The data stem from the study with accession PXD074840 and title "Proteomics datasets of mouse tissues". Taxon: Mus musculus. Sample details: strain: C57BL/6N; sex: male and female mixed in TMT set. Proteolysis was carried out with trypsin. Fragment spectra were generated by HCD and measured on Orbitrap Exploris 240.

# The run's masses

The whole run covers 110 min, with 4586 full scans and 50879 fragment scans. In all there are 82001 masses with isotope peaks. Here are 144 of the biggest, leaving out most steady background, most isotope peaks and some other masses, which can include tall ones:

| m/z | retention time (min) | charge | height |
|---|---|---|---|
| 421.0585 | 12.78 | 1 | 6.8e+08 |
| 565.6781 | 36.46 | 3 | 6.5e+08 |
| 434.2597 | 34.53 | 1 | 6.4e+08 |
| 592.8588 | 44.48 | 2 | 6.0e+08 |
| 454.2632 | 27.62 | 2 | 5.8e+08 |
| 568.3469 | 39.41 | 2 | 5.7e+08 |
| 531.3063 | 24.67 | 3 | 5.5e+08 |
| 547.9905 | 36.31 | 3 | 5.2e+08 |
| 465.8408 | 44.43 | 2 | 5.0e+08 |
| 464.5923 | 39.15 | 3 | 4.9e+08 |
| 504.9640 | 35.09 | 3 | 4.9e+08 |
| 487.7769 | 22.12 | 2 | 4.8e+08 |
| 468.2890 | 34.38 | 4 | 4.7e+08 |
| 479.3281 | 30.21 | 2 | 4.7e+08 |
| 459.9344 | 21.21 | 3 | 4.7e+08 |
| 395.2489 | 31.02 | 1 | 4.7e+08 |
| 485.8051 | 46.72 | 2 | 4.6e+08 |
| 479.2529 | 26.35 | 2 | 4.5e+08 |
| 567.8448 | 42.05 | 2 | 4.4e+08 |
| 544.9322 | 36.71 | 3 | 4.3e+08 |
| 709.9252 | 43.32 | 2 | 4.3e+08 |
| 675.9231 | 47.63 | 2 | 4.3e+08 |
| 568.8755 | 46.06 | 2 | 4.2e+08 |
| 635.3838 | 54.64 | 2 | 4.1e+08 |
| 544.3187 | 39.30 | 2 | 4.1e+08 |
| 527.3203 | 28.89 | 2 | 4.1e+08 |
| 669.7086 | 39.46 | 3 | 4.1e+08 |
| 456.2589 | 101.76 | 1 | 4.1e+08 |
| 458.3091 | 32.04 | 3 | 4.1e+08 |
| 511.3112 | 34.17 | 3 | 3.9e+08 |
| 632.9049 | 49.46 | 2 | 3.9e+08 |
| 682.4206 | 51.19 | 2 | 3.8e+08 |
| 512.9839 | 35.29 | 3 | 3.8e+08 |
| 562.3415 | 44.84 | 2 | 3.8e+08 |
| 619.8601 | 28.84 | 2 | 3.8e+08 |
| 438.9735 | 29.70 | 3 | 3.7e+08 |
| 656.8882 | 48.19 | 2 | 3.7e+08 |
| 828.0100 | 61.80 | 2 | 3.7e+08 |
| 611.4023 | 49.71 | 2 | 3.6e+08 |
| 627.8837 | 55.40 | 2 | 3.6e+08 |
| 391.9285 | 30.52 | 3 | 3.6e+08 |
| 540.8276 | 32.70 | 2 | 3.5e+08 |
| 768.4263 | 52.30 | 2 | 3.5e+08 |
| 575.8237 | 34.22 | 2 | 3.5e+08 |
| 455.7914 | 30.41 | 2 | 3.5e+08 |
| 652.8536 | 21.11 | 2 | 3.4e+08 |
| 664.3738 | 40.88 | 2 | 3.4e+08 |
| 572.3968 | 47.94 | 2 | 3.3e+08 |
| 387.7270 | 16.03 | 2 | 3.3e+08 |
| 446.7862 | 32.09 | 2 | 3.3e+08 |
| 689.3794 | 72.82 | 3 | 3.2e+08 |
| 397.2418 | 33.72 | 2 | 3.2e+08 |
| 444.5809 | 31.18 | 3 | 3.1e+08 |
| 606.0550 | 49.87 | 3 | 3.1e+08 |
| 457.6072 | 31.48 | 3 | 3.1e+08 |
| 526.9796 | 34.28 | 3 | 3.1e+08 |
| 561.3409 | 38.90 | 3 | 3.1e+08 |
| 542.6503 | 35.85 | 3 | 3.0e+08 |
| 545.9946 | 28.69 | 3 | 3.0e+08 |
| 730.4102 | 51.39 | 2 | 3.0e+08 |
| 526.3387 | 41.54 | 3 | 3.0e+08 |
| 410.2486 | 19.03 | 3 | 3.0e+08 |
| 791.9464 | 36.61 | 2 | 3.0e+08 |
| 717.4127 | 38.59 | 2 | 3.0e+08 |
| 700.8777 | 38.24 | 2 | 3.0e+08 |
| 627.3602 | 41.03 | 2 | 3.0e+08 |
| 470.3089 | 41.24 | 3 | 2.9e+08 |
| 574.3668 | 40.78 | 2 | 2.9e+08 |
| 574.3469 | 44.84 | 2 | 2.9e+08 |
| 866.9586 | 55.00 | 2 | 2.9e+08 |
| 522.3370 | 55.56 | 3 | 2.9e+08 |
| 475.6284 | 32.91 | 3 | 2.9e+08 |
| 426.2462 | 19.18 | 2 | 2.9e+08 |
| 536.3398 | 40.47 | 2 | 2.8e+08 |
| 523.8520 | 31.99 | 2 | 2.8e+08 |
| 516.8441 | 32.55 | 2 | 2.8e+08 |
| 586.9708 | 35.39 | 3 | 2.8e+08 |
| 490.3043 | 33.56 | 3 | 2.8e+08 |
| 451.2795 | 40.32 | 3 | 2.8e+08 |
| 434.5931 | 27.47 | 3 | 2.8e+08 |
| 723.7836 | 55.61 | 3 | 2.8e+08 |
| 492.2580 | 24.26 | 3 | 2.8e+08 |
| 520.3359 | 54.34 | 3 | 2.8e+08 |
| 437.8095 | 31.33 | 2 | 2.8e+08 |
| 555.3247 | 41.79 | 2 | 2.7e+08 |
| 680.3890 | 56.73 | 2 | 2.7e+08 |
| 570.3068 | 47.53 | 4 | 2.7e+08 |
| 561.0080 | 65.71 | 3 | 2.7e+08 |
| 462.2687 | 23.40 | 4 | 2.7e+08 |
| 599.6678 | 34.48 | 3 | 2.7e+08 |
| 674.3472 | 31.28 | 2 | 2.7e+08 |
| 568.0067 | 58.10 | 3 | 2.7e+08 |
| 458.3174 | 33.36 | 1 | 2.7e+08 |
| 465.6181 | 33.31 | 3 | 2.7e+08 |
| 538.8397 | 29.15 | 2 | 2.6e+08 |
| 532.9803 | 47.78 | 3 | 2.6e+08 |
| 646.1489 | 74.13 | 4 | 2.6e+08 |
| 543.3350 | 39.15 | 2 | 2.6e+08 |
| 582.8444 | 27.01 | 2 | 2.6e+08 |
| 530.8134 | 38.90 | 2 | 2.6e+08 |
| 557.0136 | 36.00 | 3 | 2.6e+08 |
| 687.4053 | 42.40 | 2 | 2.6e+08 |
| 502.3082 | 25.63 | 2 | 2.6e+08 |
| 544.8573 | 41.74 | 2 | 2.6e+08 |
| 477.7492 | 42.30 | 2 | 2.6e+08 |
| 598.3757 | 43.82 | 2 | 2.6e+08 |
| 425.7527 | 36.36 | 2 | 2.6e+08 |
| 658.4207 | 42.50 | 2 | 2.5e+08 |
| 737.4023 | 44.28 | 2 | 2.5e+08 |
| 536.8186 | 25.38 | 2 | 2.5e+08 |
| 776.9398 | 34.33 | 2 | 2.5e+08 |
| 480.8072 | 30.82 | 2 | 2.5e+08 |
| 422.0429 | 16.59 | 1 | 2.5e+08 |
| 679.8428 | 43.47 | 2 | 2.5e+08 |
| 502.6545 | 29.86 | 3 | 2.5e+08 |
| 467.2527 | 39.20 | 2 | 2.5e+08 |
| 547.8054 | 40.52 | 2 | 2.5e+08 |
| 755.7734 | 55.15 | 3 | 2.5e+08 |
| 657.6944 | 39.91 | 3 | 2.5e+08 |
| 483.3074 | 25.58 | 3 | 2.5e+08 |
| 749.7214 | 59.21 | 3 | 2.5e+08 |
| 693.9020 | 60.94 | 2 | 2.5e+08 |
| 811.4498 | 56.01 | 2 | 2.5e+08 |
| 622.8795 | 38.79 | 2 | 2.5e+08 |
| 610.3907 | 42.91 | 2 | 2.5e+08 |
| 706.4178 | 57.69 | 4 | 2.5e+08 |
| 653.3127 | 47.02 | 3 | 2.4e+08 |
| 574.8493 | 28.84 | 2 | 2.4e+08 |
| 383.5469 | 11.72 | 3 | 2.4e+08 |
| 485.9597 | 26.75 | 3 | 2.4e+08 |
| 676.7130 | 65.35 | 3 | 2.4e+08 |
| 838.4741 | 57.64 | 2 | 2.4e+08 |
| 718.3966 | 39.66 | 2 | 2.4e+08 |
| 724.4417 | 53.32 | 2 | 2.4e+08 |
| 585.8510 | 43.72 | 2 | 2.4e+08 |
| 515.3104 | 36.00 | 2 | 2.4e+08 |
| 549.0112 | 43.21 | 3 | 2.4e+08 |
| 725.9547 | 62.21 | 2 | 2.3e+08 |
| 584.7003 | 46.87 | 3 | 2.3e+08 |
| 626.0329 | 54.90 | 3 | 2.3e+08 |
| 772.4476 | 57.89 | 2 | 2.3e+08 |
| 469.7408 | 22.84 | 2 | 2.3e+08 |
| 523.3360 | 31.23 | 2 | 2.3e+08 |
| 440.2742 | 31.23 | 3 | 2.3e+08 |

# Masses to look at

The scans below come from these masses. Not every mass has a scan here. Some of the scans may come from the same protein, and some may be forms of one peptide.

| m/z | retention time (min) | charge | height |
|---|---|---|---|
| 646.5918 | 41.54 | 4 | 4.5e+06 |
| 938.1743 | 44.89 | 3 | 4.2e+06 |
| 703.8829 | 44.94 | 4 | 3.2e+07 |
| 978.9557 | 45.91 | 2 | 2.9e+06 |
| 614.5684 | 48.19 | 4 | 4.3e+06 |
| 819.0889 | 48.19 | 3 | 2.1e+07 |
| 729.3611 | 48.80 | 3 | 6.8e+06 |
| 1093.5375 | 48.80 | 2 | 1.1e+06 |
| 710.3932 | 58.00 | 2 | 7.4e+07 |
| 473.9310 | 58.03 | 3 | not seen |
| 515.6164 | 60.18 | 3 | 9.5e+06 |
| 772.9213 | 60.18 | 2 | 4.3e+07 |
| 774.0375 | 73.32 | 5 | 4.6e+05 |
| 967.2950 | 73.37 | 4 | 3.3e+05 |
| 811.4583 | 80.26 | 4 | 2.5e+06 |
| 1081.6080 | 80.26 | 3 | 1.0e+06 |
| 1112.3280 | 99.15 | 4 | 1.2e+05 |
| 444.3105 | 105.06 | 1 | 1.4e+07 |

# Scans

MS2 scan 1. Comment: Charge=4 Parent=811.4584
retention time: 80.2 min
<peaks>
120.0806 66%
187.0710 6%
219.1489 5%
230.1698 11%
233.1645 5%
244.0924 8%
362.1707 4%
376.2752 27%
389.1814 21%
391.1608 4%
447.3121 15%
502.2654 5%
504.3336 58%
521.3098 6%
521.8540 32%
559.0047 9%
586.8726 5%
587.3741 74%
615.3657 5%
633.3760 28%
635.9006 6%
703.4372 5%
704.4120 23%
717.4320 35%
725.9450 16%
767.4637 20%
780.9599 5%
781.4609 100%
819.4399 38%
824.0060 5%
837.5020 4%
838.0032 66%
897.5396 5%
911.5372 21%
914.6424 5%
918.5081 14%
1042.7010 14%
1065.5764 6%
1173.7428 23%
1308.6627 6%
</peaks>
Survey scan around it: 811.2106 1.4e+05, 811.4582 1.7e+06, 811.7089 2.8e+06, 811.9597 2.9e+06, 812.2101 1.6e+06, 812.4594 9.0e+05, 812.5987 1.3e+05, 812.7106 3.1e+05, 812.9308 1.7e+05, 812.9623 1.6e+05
Best hit: (+229.16)-K(+229.16)LTLQMPYQLFIGGEFVDAEGAK(+229.16)
Reliability: high
Source protein: Cytosolic 10-formyltetrahydrofolate dehydrogenase (Aldh1l1, Q8R0Y6)
Peak annotations: 120.0806 = immonium F, 187.0710 = GE internal, 230.1698 = cleaved tag, 244.0924 = GGE internal, 362.1707 = FVD internal, 376.2752 = y(1), 389.1814 = PYQ internal, 391.1608 = GGEF internal, 447.3121 = y(2), 502.2654 = PYQL internal, 504.3336 = y(3), 521.8540 = b(5)(2+), 587.3741 = b(6)(2+), 615.3657 = y(4)-H2O, 633.3760 = y(4), 635.9006 = b(7)(2+), 704.4120 = y(5), 717.4320 = b(8)(2+), 781.4609 = b(9)(2+), 819.4399 = y(6), 838.0032 = b(10)(2+), 911.5372 = b(11)(2+), 914.6424 = b(4), 918.5081 = y(7), 1042.7010 = b(5), 1065.5764 = y(8), 1173.7428 = b(6), 1308.6627 = y(11)

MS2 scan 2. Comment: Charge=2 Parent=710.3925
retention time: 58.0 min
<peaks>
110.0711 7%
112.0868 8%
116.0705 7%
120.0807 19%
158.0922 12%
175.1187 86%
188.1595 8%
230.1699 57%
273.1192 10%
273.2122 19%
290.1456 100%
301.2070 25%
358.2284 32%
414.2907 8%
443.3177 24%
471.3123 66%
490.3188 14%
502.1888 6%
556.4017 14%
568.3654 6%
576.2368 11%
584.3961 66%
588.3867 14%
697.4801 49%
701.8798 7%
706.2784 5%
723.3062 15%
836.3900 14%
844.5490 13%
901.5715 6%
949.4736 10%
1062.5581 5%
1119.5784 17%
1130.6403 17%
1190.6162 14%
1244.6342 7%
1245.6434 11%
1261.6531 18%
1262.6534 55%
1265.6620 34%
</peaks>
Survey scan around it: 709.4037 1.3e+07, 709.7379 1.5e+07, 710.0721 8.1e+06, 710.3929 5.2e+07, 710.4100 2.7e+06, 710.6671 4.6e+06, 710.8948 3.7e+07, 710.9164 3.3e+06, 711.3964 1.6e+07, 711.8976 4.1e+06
Best hit: (+229.16)-AGLILFGNDDR
Reliability: high
Source protein: Cytosolic 10-formyltetrahydrofolate dehydrogenase (Aldh1l1, Q8R0Y6)
Peak annotations: 112.0868 = immonium R-NH3, 120.0807 = immonium F, 158.0922 = y(1)-NH3, 175.1187 = y(1), 230.1699 = cleaved tag, 273.1192 = y(2)-NH3, 273.2122 = a(1), 290.1456 = y(2), 301.2070 = b(1), 358.2284 = b(2), 443.3177 = a(3), 471.3123 = b(3), 502.1888 = y(4)-NH3, 556.4017 = a(4), 576.2368 = y(5), 584.3961 = b(4), 697.4801 = b(5), 701.8798 = parent-NH3(2+), 706.2784 = y(6)-NH3, 723.3062 = y(6), 836.3900 = y(7), 844.5490 = b(6), 901.5715 = b(7), 949.4736 = y(8), 1062.5581 = y(9), 1119.5784 = y(10), 1130.6403 = b(9)

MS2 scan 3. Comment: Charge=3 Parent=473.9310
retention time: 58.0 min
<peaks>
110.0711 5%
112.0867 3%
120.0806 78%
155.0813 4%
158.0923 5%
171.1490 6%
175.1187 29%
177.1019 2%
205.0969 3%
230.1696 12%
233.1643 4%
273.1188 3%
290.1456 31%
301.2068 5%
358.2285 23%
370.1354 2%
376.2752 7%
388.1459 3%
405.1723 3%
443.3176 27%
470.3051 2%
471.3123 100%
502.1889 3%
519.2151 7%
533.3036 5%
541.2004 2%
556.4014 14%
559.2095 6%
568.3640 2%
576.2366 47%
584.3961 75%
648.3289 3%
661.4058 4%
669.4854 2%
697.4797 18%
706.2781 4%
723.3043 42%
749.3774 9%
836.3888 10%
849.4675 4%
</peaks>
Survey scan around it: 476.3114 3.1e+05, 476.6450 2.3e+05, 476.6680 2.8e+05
Same neutral mass as scan 2, in a different charge state and at about the same time. The peaks in common include scan 2's b(3), b(4), b(5), y(1), y(2), y(5), y(6) and y(7).
Best hit: (+229.16)-AGLILFGNDDR
Reliability: high
Source protein: Cytosolic 10-formyltetrahydrofolate dehydrogenase (Aldh1l1, Q8R0Y6)
Peak annotations: 112.0867 = immonium R-NH3, 120.0806 = immonium F, 158.0923 = y(1)-NH3, 175.1187 = y(1), 177.1019 = FG-CO internal, 205.0969 = FG internal, 230.1696 = cleaved tag, 273.1188 = y(2)-NH3, 290.1456 = y(2), 301.2068 = b(1), 358.2285 = b(2), 388.1459 = y(3)-NH3, 405.1723 = y(3), 443.3176 = a(3), 471.3123 = b(3), 502.1889 = y(4)-NH3, 519.2151 = y(4), 556.4014 = a(4), 559.2095 = y(5)-NH3, 576.2366 = y(5), 584.3961 = b(4), 669.4854 = a(5), 697.4797 = b(5), 706.2781 = y(6)-NH3, 723.3043 = y(6), 836.3888 = y(7)

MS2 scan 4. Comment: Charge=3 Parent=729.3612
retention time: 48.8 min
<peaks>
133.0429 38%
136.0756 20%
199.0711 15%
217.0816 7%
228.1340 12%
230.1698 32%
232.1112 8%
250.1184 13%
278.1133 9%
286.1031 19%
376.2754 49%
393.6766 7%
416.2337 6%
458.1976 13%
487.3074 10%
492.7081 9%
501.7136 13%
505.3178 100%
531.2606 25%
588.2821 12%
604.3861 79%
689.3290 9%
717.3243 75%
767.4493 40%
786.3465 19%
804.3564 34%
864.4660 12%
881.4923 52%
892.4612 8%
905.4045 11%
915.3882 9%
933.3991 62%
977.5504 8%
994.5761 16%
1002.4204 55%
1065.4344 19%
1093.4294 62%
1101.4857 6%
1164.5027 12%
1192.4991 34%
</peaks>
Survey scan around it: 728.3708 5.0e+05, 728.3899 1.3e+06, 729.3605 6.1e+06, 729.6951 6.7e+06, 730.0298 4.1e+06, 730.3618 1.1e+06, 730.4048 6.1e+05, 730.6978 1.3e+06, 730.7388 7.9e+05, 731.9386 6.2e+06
Best hit: (+229.16)-GEDGESEC(+57.02)VINYVEK(+229.16)
Reliability: high
Source protein: Cytosolic 10-formyltetrahydrofolate dehydrogenase (Aldh1l1, Q8R0Y6)
Peak annotations: 133.0429 = immonium C(cam), 136.0756 = immonium Y, 199.0711 = ES-H2O internal, 217.0816 = ES internal, 228.1340 = IN internal, 230.1698 = cleaved tag, 250.1184 = NY-CO internal, 278.1133 = NY internal, 376.2754 = y(1), 416.2337 = b(2), 487.3074 = y(2)-H2O, 505.3178 = y(2), 531.2606 = b(3), 588.2821 = b(4), 604.3861 = y(3), 689.3290 = a(5), 717.3243 = b(5), 767.4493 = y(4), 786.3465 = b(6)-H2O, 804.3564 = b(6), 864.4660 = y(5)-NH3, 881.4923 = y(5), 905.4045 = a(7), 915.3882 = b(7)-H2O, 933.3991 = b(7), 977.5504 = y(6)-NH3, 994.5761 = y(6), 1065.4344 = a(8), 1093.4294 = b(8), 1164.5027 = a(9), 1192.4991 = b(9)

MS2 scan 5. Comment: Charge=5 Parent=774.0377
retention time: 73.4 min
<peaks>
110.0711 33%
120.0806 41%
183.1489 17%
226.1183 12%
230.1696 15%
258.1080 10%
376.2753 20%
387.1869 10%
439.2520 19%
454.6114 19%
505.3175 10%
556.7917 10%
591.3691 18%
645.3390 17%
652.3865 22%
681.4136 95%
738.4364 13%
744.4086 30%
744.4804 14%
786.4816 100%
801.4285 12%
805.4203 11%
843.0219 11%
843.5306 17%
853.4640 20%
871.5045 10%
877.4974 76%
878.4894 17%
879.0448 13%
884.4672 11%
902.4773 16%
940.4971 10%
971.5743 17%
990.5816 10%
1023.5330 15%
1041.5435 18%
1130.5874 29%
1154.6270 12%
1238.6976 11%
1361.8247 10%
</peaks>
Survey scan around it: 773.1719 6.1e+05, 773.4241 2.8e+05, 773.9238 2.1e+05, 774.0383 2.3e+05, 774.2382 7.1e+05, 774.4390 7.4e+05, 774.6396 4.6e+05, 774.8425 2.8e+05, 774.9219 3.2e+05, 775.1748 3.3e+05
Best hit: (+229.16)-LTFFN(+0.98)STLNTSGLVAQGEALPIPGAHRPGLVTK(+229.16)
Reliability: fairly high
Source protein: Cytosolic 10-formyltetrahydrofolate dehydrogenase (Aldh1l1, Q8R0Y6)
Peak annotations: 110.0711 = immonium H, 120.0806 = immonium F, 226.1183 = PGA internal, 230.1696 = cleaved tag, 258.1080 = GEA internal, 376.2753 = y(1), 454.6114 = y(11)(3+), 591.3691 = b(3), 681.4136 = y(11)(2+), 738.4364 = b(4), 786.4816 = y(13)(2+), 843.0219 = y(14)(2+), 843.5306 = y(14)(2+)+i, 853.4640 = b(5), 940.4971 = b(6), 971.5743 = y(17)(2+), 1023.5330 = b(7)-H2O, 1041.5435 = b(7), 1154.6270 = b(8), 1361.8247 = y(11)

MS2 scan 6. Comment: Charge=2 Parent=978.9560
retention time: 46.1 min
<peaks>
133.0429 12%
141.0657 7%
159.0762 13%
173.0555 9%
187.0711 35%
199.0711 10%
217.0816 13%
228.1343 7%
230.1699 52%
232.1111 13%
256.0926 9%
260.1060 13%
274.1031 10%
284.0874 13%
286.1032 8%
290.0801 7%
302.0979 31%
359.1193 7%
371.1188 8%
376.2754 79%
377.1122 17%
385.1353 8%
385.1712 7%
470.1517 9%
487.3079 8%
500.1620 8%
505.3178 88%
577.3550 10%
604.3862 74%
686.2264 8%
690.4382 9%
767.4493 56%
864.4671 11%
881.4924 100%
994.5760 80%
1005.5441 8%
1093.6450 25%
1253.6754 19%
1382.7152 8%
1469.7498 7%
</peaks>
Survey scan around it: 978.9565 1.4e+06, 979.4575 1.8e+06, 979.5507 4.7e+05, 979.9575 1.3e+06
Relative to scan 4, this peptide measures about 229.16 Da lighter. The peaks in common include scan 4's y(1), y(2), y(3), y(4), y(5) and y(6). Moved by the same mass: that scan's b(2) to 187.0711, b(3) to 302.0979, b(4) to 359.1193.
Best hit: GEDGESEC(+57.02)VINYVEK(+229.16)
Reliability: high
Source protein: Cytosolic 10-formyltetrahydrofolate dehydrogenase (Aldh1l1, Q8R0Y6)
Peak annotations: 133.0429 = immonium C(cam), 159.0762 = a(2), 173.0555 = DG internal, 187.0711 = b(2), 199.0711 = ES-H2O internal, 217.0816 = ES internal, 228.1343 = IN internal, 230.1699 = cleaved tag, 232.1111 = C(+57.02)V-CO internal, 260.1060 = C(+57.02)V internal, 274.1031 = a(3), 284.0874 = b(3)-H2O, 290.0801 = EC(+57.02) internal, 302.0979 = b(3), 359.1193 = b(4), 376.2754 = y(1), 377.1122 = SEC(+57.02) internal, 470.1517 = b(5)-H2O, 487.3079 = y(2)-H2O, 505.3178 = y(2), 604.3862 = y(3), 686.2264 = b(7)-H2O, 767.4493 = y(4), 864.4671 = y(5)-NH3, 881.4924 = y(5), 994.5760 = y(6), 1093.6450 = y(7), 1253.6754 = y(8), 1382.7152 = y(9), 1469.7498 = y(10)

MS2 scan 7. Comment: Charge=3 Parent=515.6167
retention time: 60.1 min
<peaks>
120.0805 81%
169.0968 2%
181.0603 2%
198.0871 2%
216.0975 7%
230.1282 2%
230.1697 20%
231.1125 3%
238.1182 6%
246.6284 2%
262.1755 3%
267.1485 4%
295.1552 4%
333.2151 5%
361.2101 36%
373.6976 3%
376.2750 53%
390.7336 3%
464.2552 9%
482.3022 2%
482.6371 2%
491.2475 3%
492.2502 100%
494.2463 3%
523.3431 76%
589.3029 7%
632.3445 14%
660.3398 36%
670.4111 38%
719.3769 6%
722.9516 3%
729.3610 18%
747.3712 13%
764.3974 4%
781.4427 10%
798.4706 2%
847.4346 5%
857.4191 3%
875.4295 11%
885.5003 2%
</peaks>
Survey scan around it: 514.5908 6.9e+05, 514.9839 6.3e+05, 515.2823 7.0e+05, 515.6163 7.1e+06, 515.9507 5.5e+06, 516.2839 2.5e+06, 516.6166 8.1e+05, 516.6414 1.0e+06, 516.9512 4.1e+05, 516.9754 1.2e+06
Best hit: (+229.16)-MMPASQFFK(+229.16)
Reliability: high
Source protein: Cytosolic 10-formyltetrahydrofolate dehydrogenase (Aldh1l1, Q8R0Y6)
Peak annotations: 120.0805 = immonium F, 169.0968 = PA internal, 198.0871 = SQ-H2O internal, 216.0975 = SQ internal, 230.1697 = cleaved tag, 262.1755 = y(2)(2+), 333.2151 = a(1), 361.2101 = b(1), 376.2750 = y(1), 464.2552 = a(2), 492.2502 = b(2), 523.3431 = y(2), 589.3029 = b(3), 632.3445 = a(4), 660.3398 = b(4), 670.4111 = y(3), 719.3769 = a(5), 729.3610 = b(5)-H2O, 747.3712 = b(5), 781.4427 = y(4)-NH3, 798.4706 = y(4), 847.4346 = a(6), 857.4191 = b(6)-H2O, 875.4295 = b(6), 885.5003 = y(5)

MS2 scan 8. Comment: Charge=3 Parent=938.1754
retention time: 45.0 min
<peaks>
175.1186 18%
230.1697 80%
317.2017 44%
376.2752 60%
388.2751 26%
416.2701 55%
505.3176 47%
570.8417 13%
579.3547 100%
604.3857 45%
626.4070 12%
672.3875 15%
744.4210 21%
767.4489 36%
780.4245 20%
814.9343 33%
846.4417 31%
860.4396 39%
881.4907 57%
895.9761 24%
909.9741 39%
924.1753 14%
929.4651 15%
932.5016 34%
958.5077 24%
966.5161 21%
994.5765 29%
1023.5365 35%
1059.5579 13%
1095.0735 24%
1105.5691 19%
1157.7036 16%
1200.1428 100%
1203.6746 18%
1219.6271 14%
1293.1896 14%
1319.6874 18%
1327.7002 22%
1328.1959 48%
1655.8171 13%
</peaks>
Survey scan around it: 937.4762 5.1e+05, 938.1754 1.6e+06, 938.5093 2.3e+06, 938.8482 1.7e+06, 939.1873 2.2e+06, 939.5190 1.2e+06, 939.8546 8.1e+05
Relative to scan 4, this peptide measures about 626.44 Da heavier. The peaks in common include scan 4's y(1), y(2), y(3), y(4), y(5) and y(6). Moved by the same mass: scan 4's b(3) to 1157.7036 (b(6) here).
Best hit: (+229.16)-K(+229.16)LRGEDGESEC(+57.02)VINYVEK(+229.16)
Reliability: high
Source protein: Cytosolic 10-formyltetrahydrofolate dehydrogenase (Aldh1l1, Q8R0Y6)
Peak annotations: 230.1697 = cleaved tag, 376.2752 = y(1), 505.3176 = y(2), 570.8417 = b(6)-NH3(2+), 579.3547 = b(6)(2+), 604.3857 = y(3), 672.3875 = b(8)(2+), 767.4489 = y(4), 780.4245 = b(10)(2+), 860.4396 = b(11)(2+), 881.4907 = y(5), 909.9741 = b(12)(2+), 932.5016 = parent-NH3(3+), 966.5161 = b(13)(2+), 994.5765 = y(6), 1023.5365 = b(14)(2+), 1157.7036 = b(6), 1655.8171 = y(12)

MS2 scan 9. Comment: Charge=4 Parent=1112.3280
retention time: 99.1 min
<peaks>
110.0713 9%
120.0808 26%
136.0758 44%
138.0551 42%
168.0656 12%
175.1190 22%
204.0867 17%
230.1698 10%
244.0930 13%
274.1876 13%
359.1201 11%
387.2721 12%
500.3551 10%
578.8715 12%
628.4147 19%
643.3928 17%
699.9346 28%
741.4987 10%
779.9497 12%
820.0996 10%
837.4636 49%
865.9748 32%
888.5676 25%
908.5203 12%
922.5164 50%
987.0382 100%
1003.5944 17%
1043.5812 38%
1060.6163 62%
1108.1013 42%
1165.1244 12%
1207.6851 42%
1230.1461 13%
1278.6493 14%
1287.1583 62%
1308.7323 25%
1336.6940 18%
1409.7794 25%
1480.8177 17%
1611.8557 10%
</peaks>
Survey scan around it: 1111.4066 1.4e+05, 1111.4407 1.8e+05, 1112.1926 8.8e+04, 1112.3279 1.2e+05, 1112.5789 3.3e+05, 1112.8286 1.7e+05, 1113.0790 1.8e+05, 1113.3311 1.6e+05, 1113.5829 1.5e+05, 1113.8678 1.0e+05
Best hit: (+229.16)-LVEEVK(+229.16)ELC(+57.02)DGLELENEDVYMATTFGDFIQLLVR
Reliability: high
Source protein: Cytosolic 10-formyltetrahydrofolate dehydrogenase (Aldh1l1, Q8R0Y6)
Peak annotations: 120.0808 = immonium F, 136.0758 = immonium Y, 175.1190 = y(1), 230.1698 = cleaved tag, 244.0930 = EN internal, 274.1876 = y(2), 359.1201 = NED internal, 387.2721 = y(3), 500.3551 = y(4), 578.8715 = b(6)(2+), 628.4147 = y(5), 643.3928 = b(7)(2+), 699.9346 = b(8)(2+), 741.4987 = y(6), 779.9497 = b(9)(2+), 837.4636 = b(10)(2+), 865.9748 = b(11)(2+), 888.5676 = y(7), 922.5164 = b(12)(2+), 987.0382 = b(13)(2+), 1003.5944 = y(8), 1043.5812 = b(14)(2+), 1060.6163 = y(9), 1108.1013 = b(15)(2+), 1165.1244 = b(16)(2+), 1207.6851 = y(10), 1278.6493 = b(18)-NH3(2+), 1287.1583 = b(18)(2+), 1308.7323 = y(11), 1336.6940 = b(19)(2+), 1409.7794 = y(12), 1480.8177 = y(13), 1611.8557 = y(14)

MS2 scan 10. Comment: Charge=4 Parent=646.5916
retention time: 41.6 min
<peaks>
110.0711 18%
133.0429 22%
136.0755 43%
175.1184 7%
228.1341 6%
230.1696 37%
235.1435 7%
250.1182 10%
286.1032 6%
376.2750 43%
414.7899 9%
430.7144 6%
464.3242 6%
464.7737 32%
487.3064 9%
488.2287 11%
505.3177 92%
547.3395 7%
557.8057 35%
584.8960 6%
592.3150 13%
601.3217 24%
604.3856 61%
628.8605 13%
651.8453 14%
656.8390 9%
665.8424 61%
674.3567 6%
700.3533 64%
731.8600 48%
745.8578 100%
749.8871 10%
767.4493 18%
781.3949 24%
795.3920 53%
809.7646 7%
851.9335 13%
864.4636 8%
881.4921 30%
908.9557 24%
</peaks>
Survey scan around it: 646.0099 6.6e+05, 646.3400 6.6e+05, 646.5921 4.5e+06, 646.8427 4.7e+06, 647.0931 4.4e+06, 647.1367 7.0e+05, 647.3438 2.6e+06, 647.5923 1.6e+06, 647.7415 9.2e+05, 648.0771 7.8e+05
Best hit: (+229.16)-KLRGEDGESEC(+57.02)VINYVEK(+229.16)
Reliability: low
Close rivals: K(+229.16)LRGEDGESEC(+57.02)VINYVEK(+229.16), low
Source protein: Cytosolic 10-formyltetrahydrofolate dehydrogenase (Aldh1l1, Q8R0Y6)
Peak annotations (top candidate): 133.0429 = immonium C(cam), 136.0755 = immonium Y, 228.1341 = IN internal, 230.1696 = cleaved tag, 376.2750 = y(1), 464.7737 = b(6)(2+), 487.3064 = y(2)-H2O, 505.3177 = y(2), 557.8057 = b(8)(2+), 592.3150 = b(9)-H2O(2+), 601.3217 = b(9)(2+), 604.3856 = y(3), 656.8390 = b(10)-H2O(2+), 665.8424 = b(10)(2+), 745.8578 = b(11)(2+), 767.4493 = y(4), 795.3920 = b(12)(2+), 851.9335 = b(13)(2+), 864.4636 = y(5)-NH3, 881.4921 = y(5), 908.9557 = b(14)(2+)

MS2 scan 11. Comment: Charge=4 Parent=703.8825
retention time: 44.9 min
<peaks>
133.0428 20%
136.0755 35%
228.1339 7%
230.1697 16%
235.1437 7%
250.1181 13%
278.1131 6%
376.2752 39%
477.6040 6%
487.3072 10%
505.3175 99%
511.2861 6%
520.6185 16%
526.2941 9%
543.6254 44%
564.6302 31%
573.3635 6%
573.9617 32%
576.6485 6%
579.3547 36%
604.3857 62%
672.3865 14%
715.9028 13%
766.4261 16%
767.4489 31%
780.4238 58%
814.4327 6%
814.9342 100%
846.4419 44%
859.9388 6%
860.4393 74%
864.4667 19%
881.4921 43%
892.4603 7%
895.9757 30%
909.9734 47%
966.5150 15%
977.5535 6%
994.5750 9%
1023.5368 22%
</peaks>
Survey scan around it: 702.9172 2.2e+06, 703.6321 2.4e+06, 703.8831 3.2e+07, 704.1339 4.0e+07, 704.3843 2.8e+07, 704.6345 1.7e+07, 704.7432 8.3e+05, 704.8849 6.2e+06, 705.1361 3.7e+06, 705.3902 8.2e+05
The same neutral mass as scan 8, in a different charge state and at about the same time. Recurring here: that scan's b(13)(2+), b(14)(2+), y(1), y(2), y(3), y(4), y(5) and y(6).
Best hit: (+229.16)-K(+229.16)LRGEDGESEC(+57.02)VINYVEK(+229.16)
Reliability: high
Source protein: Cytosolic 10-formyltetrahydrofolate dehydrogenase (Aldh1l1, Q8R0Y6)
Peak annotations: 133.0428 = immonium C(cam), 136.0755 = immonium Y, 228.1339 = IN internal, 230.1697 = cleaved tag, 250.1181 = NY-CO internal, 278.1131 = NY internal, 376.2752 = y(1), 477.6040 = b(9)(3+), 487.3072 = y(2)-H2O, 505.3175 = y(2), 520.6185 = b(10)(3+), 573.9617 = b(11)(3+), 579.3547 = b(6)(2+), 604.3857 = y(3), 672.3865 = b(8)(2+), 715.9028 = b(9)(2+), 767.4489 = y(4), 780.4238 = b(10)(2+), 860.4393 = b(11)(2+), 864.4667 = y(5)-NH3, 881.4921 = y(5), 909.9734 = b(12)(2+), 966.5150 = b(13)(2+), 977.5535 = y(6)-NH3, 994.5750 = y(6), 1023.5368 = b(14)(2+)

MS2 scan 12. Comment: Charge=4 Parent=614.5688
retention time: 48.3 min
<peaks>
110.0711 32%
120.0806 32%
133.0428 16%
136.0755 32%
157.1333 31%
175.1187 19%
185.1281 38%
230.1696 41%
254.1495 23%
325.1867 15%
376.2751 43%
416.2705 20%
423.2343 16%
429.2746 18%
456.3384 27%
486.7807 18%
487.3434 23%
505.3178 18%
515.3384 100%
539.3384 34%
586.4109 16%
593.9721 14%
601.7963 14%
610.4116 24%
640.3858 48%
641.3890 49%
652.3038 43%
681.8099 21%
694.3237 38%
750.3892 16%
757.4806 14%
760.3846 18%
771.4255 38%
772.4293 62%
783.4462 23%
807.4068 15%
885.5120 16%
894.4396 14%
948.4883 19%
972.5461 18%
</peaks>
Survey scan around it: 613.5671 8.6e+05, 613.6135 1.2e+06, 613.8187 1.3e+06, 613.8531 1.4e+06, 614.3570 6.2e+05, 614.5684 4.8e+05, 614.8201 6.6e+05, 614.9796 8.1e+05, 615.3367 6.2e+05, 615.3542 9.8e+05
Against scan 11, the neutral mass is about 357.25 Da lighter. Recurring here: scan 11's y(1) and y(2). Shifted by that mass, divided by the ion's charge: scan 11's b(10)(2+) to 601.7963 (b(9)(2+) here), b(11)(2+) to 681.8099 (b(10)(2+) here).
Best hit: (+229.16)-LRGEDGESEC(+57.02)VINYVEK(+229.16)
Reliability: fairly high
Source protein: Cytosolic 10-formyltetrahydrofolate dehydrogenase (Aldh1l1, Q8R0Y6)
Peak annotations: 133.0428 = immonium C(cam), 136.0755 = immonium Y, 230.1696 = cleaved tag, 376.2751 = y(1), 505.3178 = y(2), 601.7963 = b(9)(2+), 681.8099 = b(10)(2+)

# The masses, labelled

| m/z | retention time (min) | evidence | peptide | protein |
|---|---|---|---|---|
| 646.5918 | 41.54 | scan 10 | (+229.16)-KLRGEDGESEC(+57.02)VINYVEK(+229.16) (site uncertain) | Aldh1l1 |
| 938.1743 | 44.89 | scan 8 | (+229.16)-K(+229.16)LRGEDGESEC(+57.02)VINYVEK(+229.16) | Aldh1l1 |
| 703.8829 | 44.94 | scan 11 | (+229.16)-K(+229.16)LRGEDGESEC(+57.02)VINYVEK(+229.16) | Aldh1l1 |
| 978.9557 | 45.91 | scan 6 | GEDGESEC(+57.02)VINYVEK(+229.16) | Aldh1l1 |
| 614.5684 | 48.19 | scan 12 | (+229.16)-LRGEDGESEC(+57.02)VINYVEK(+229.16) | Aldh1l1 |
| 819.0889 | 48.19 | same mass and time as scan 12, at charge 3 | (+229.16)-LRGEDGESEC(+57.02)VINYVEK(+229.16) | Aldh1l1 |
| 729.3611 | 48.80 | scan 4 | (+229.16)-GEDGESEC(+57.02)VINYVEK(+229.16) | Aldh1l1 |
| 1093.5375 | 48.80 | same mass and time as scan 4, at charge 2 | (+229.16)-GEDGESEC(+57.02)VINYVEK(+229.16) | Aldh1l1 |
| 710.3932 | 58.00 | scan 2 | (+229.16)-AGLILFGNDDR | Aldh1l1 |
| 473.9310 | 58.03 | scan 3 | (+229.16)-AGLILFGNDDR | Aldh1l1 |
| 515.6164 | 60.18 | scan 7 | (+229.16)-MMPASQFFK(+229.16) | Aldh1l1 |
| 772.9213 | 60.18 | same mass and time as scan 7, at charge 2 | (+229.16)-MMPASQFFK(+229.16) | Aldh1l1 |
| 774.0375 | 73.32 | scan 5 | (+229.16)-LTFFN(+0.98)STLNTSGLVAQGEALPIPGAHRPGLVTK(+229.16) | Aldh1l1 |
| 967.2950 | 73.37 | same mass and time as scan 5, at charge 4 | (+229.16)-LTFFN(+0.98)STLNTSGLVAQGEALPIPGAHRPGLVTK(+229.16) | Aldh1l1 |
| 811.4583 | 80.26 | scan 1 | (+229.16)-K(+229.16)LTLQMPYQLFIGGEFVDAEGAK(+229.16) | Aldh1l1 |
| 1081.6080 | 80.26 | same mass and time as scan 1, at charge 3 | (+229.16)-K(+229.16)LTLQMPYQLFIGGEFVDAEGAK(+229.16) | Aldh1l1 |
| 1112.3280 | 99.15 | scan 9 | (+229.16)-LVEEVK(+229.16)ELC(+57.02)DGLELENEDVYMATTFGDFIQLLVR | Aldh1l1 |
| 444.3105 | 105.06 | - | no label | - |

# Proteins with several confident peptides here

- Scans 1, 2, 3, 4, 5, 6, 7, 8, 9, 10, 11 and 12: 8 peptides of Cytosolic 10-formyltetrahydrofolate dehydrogenase (Aldh1l1, Q8R0Y6). These scans cover residues 242-285, 299-307, 360-411 and 415-437 of its 902 residues.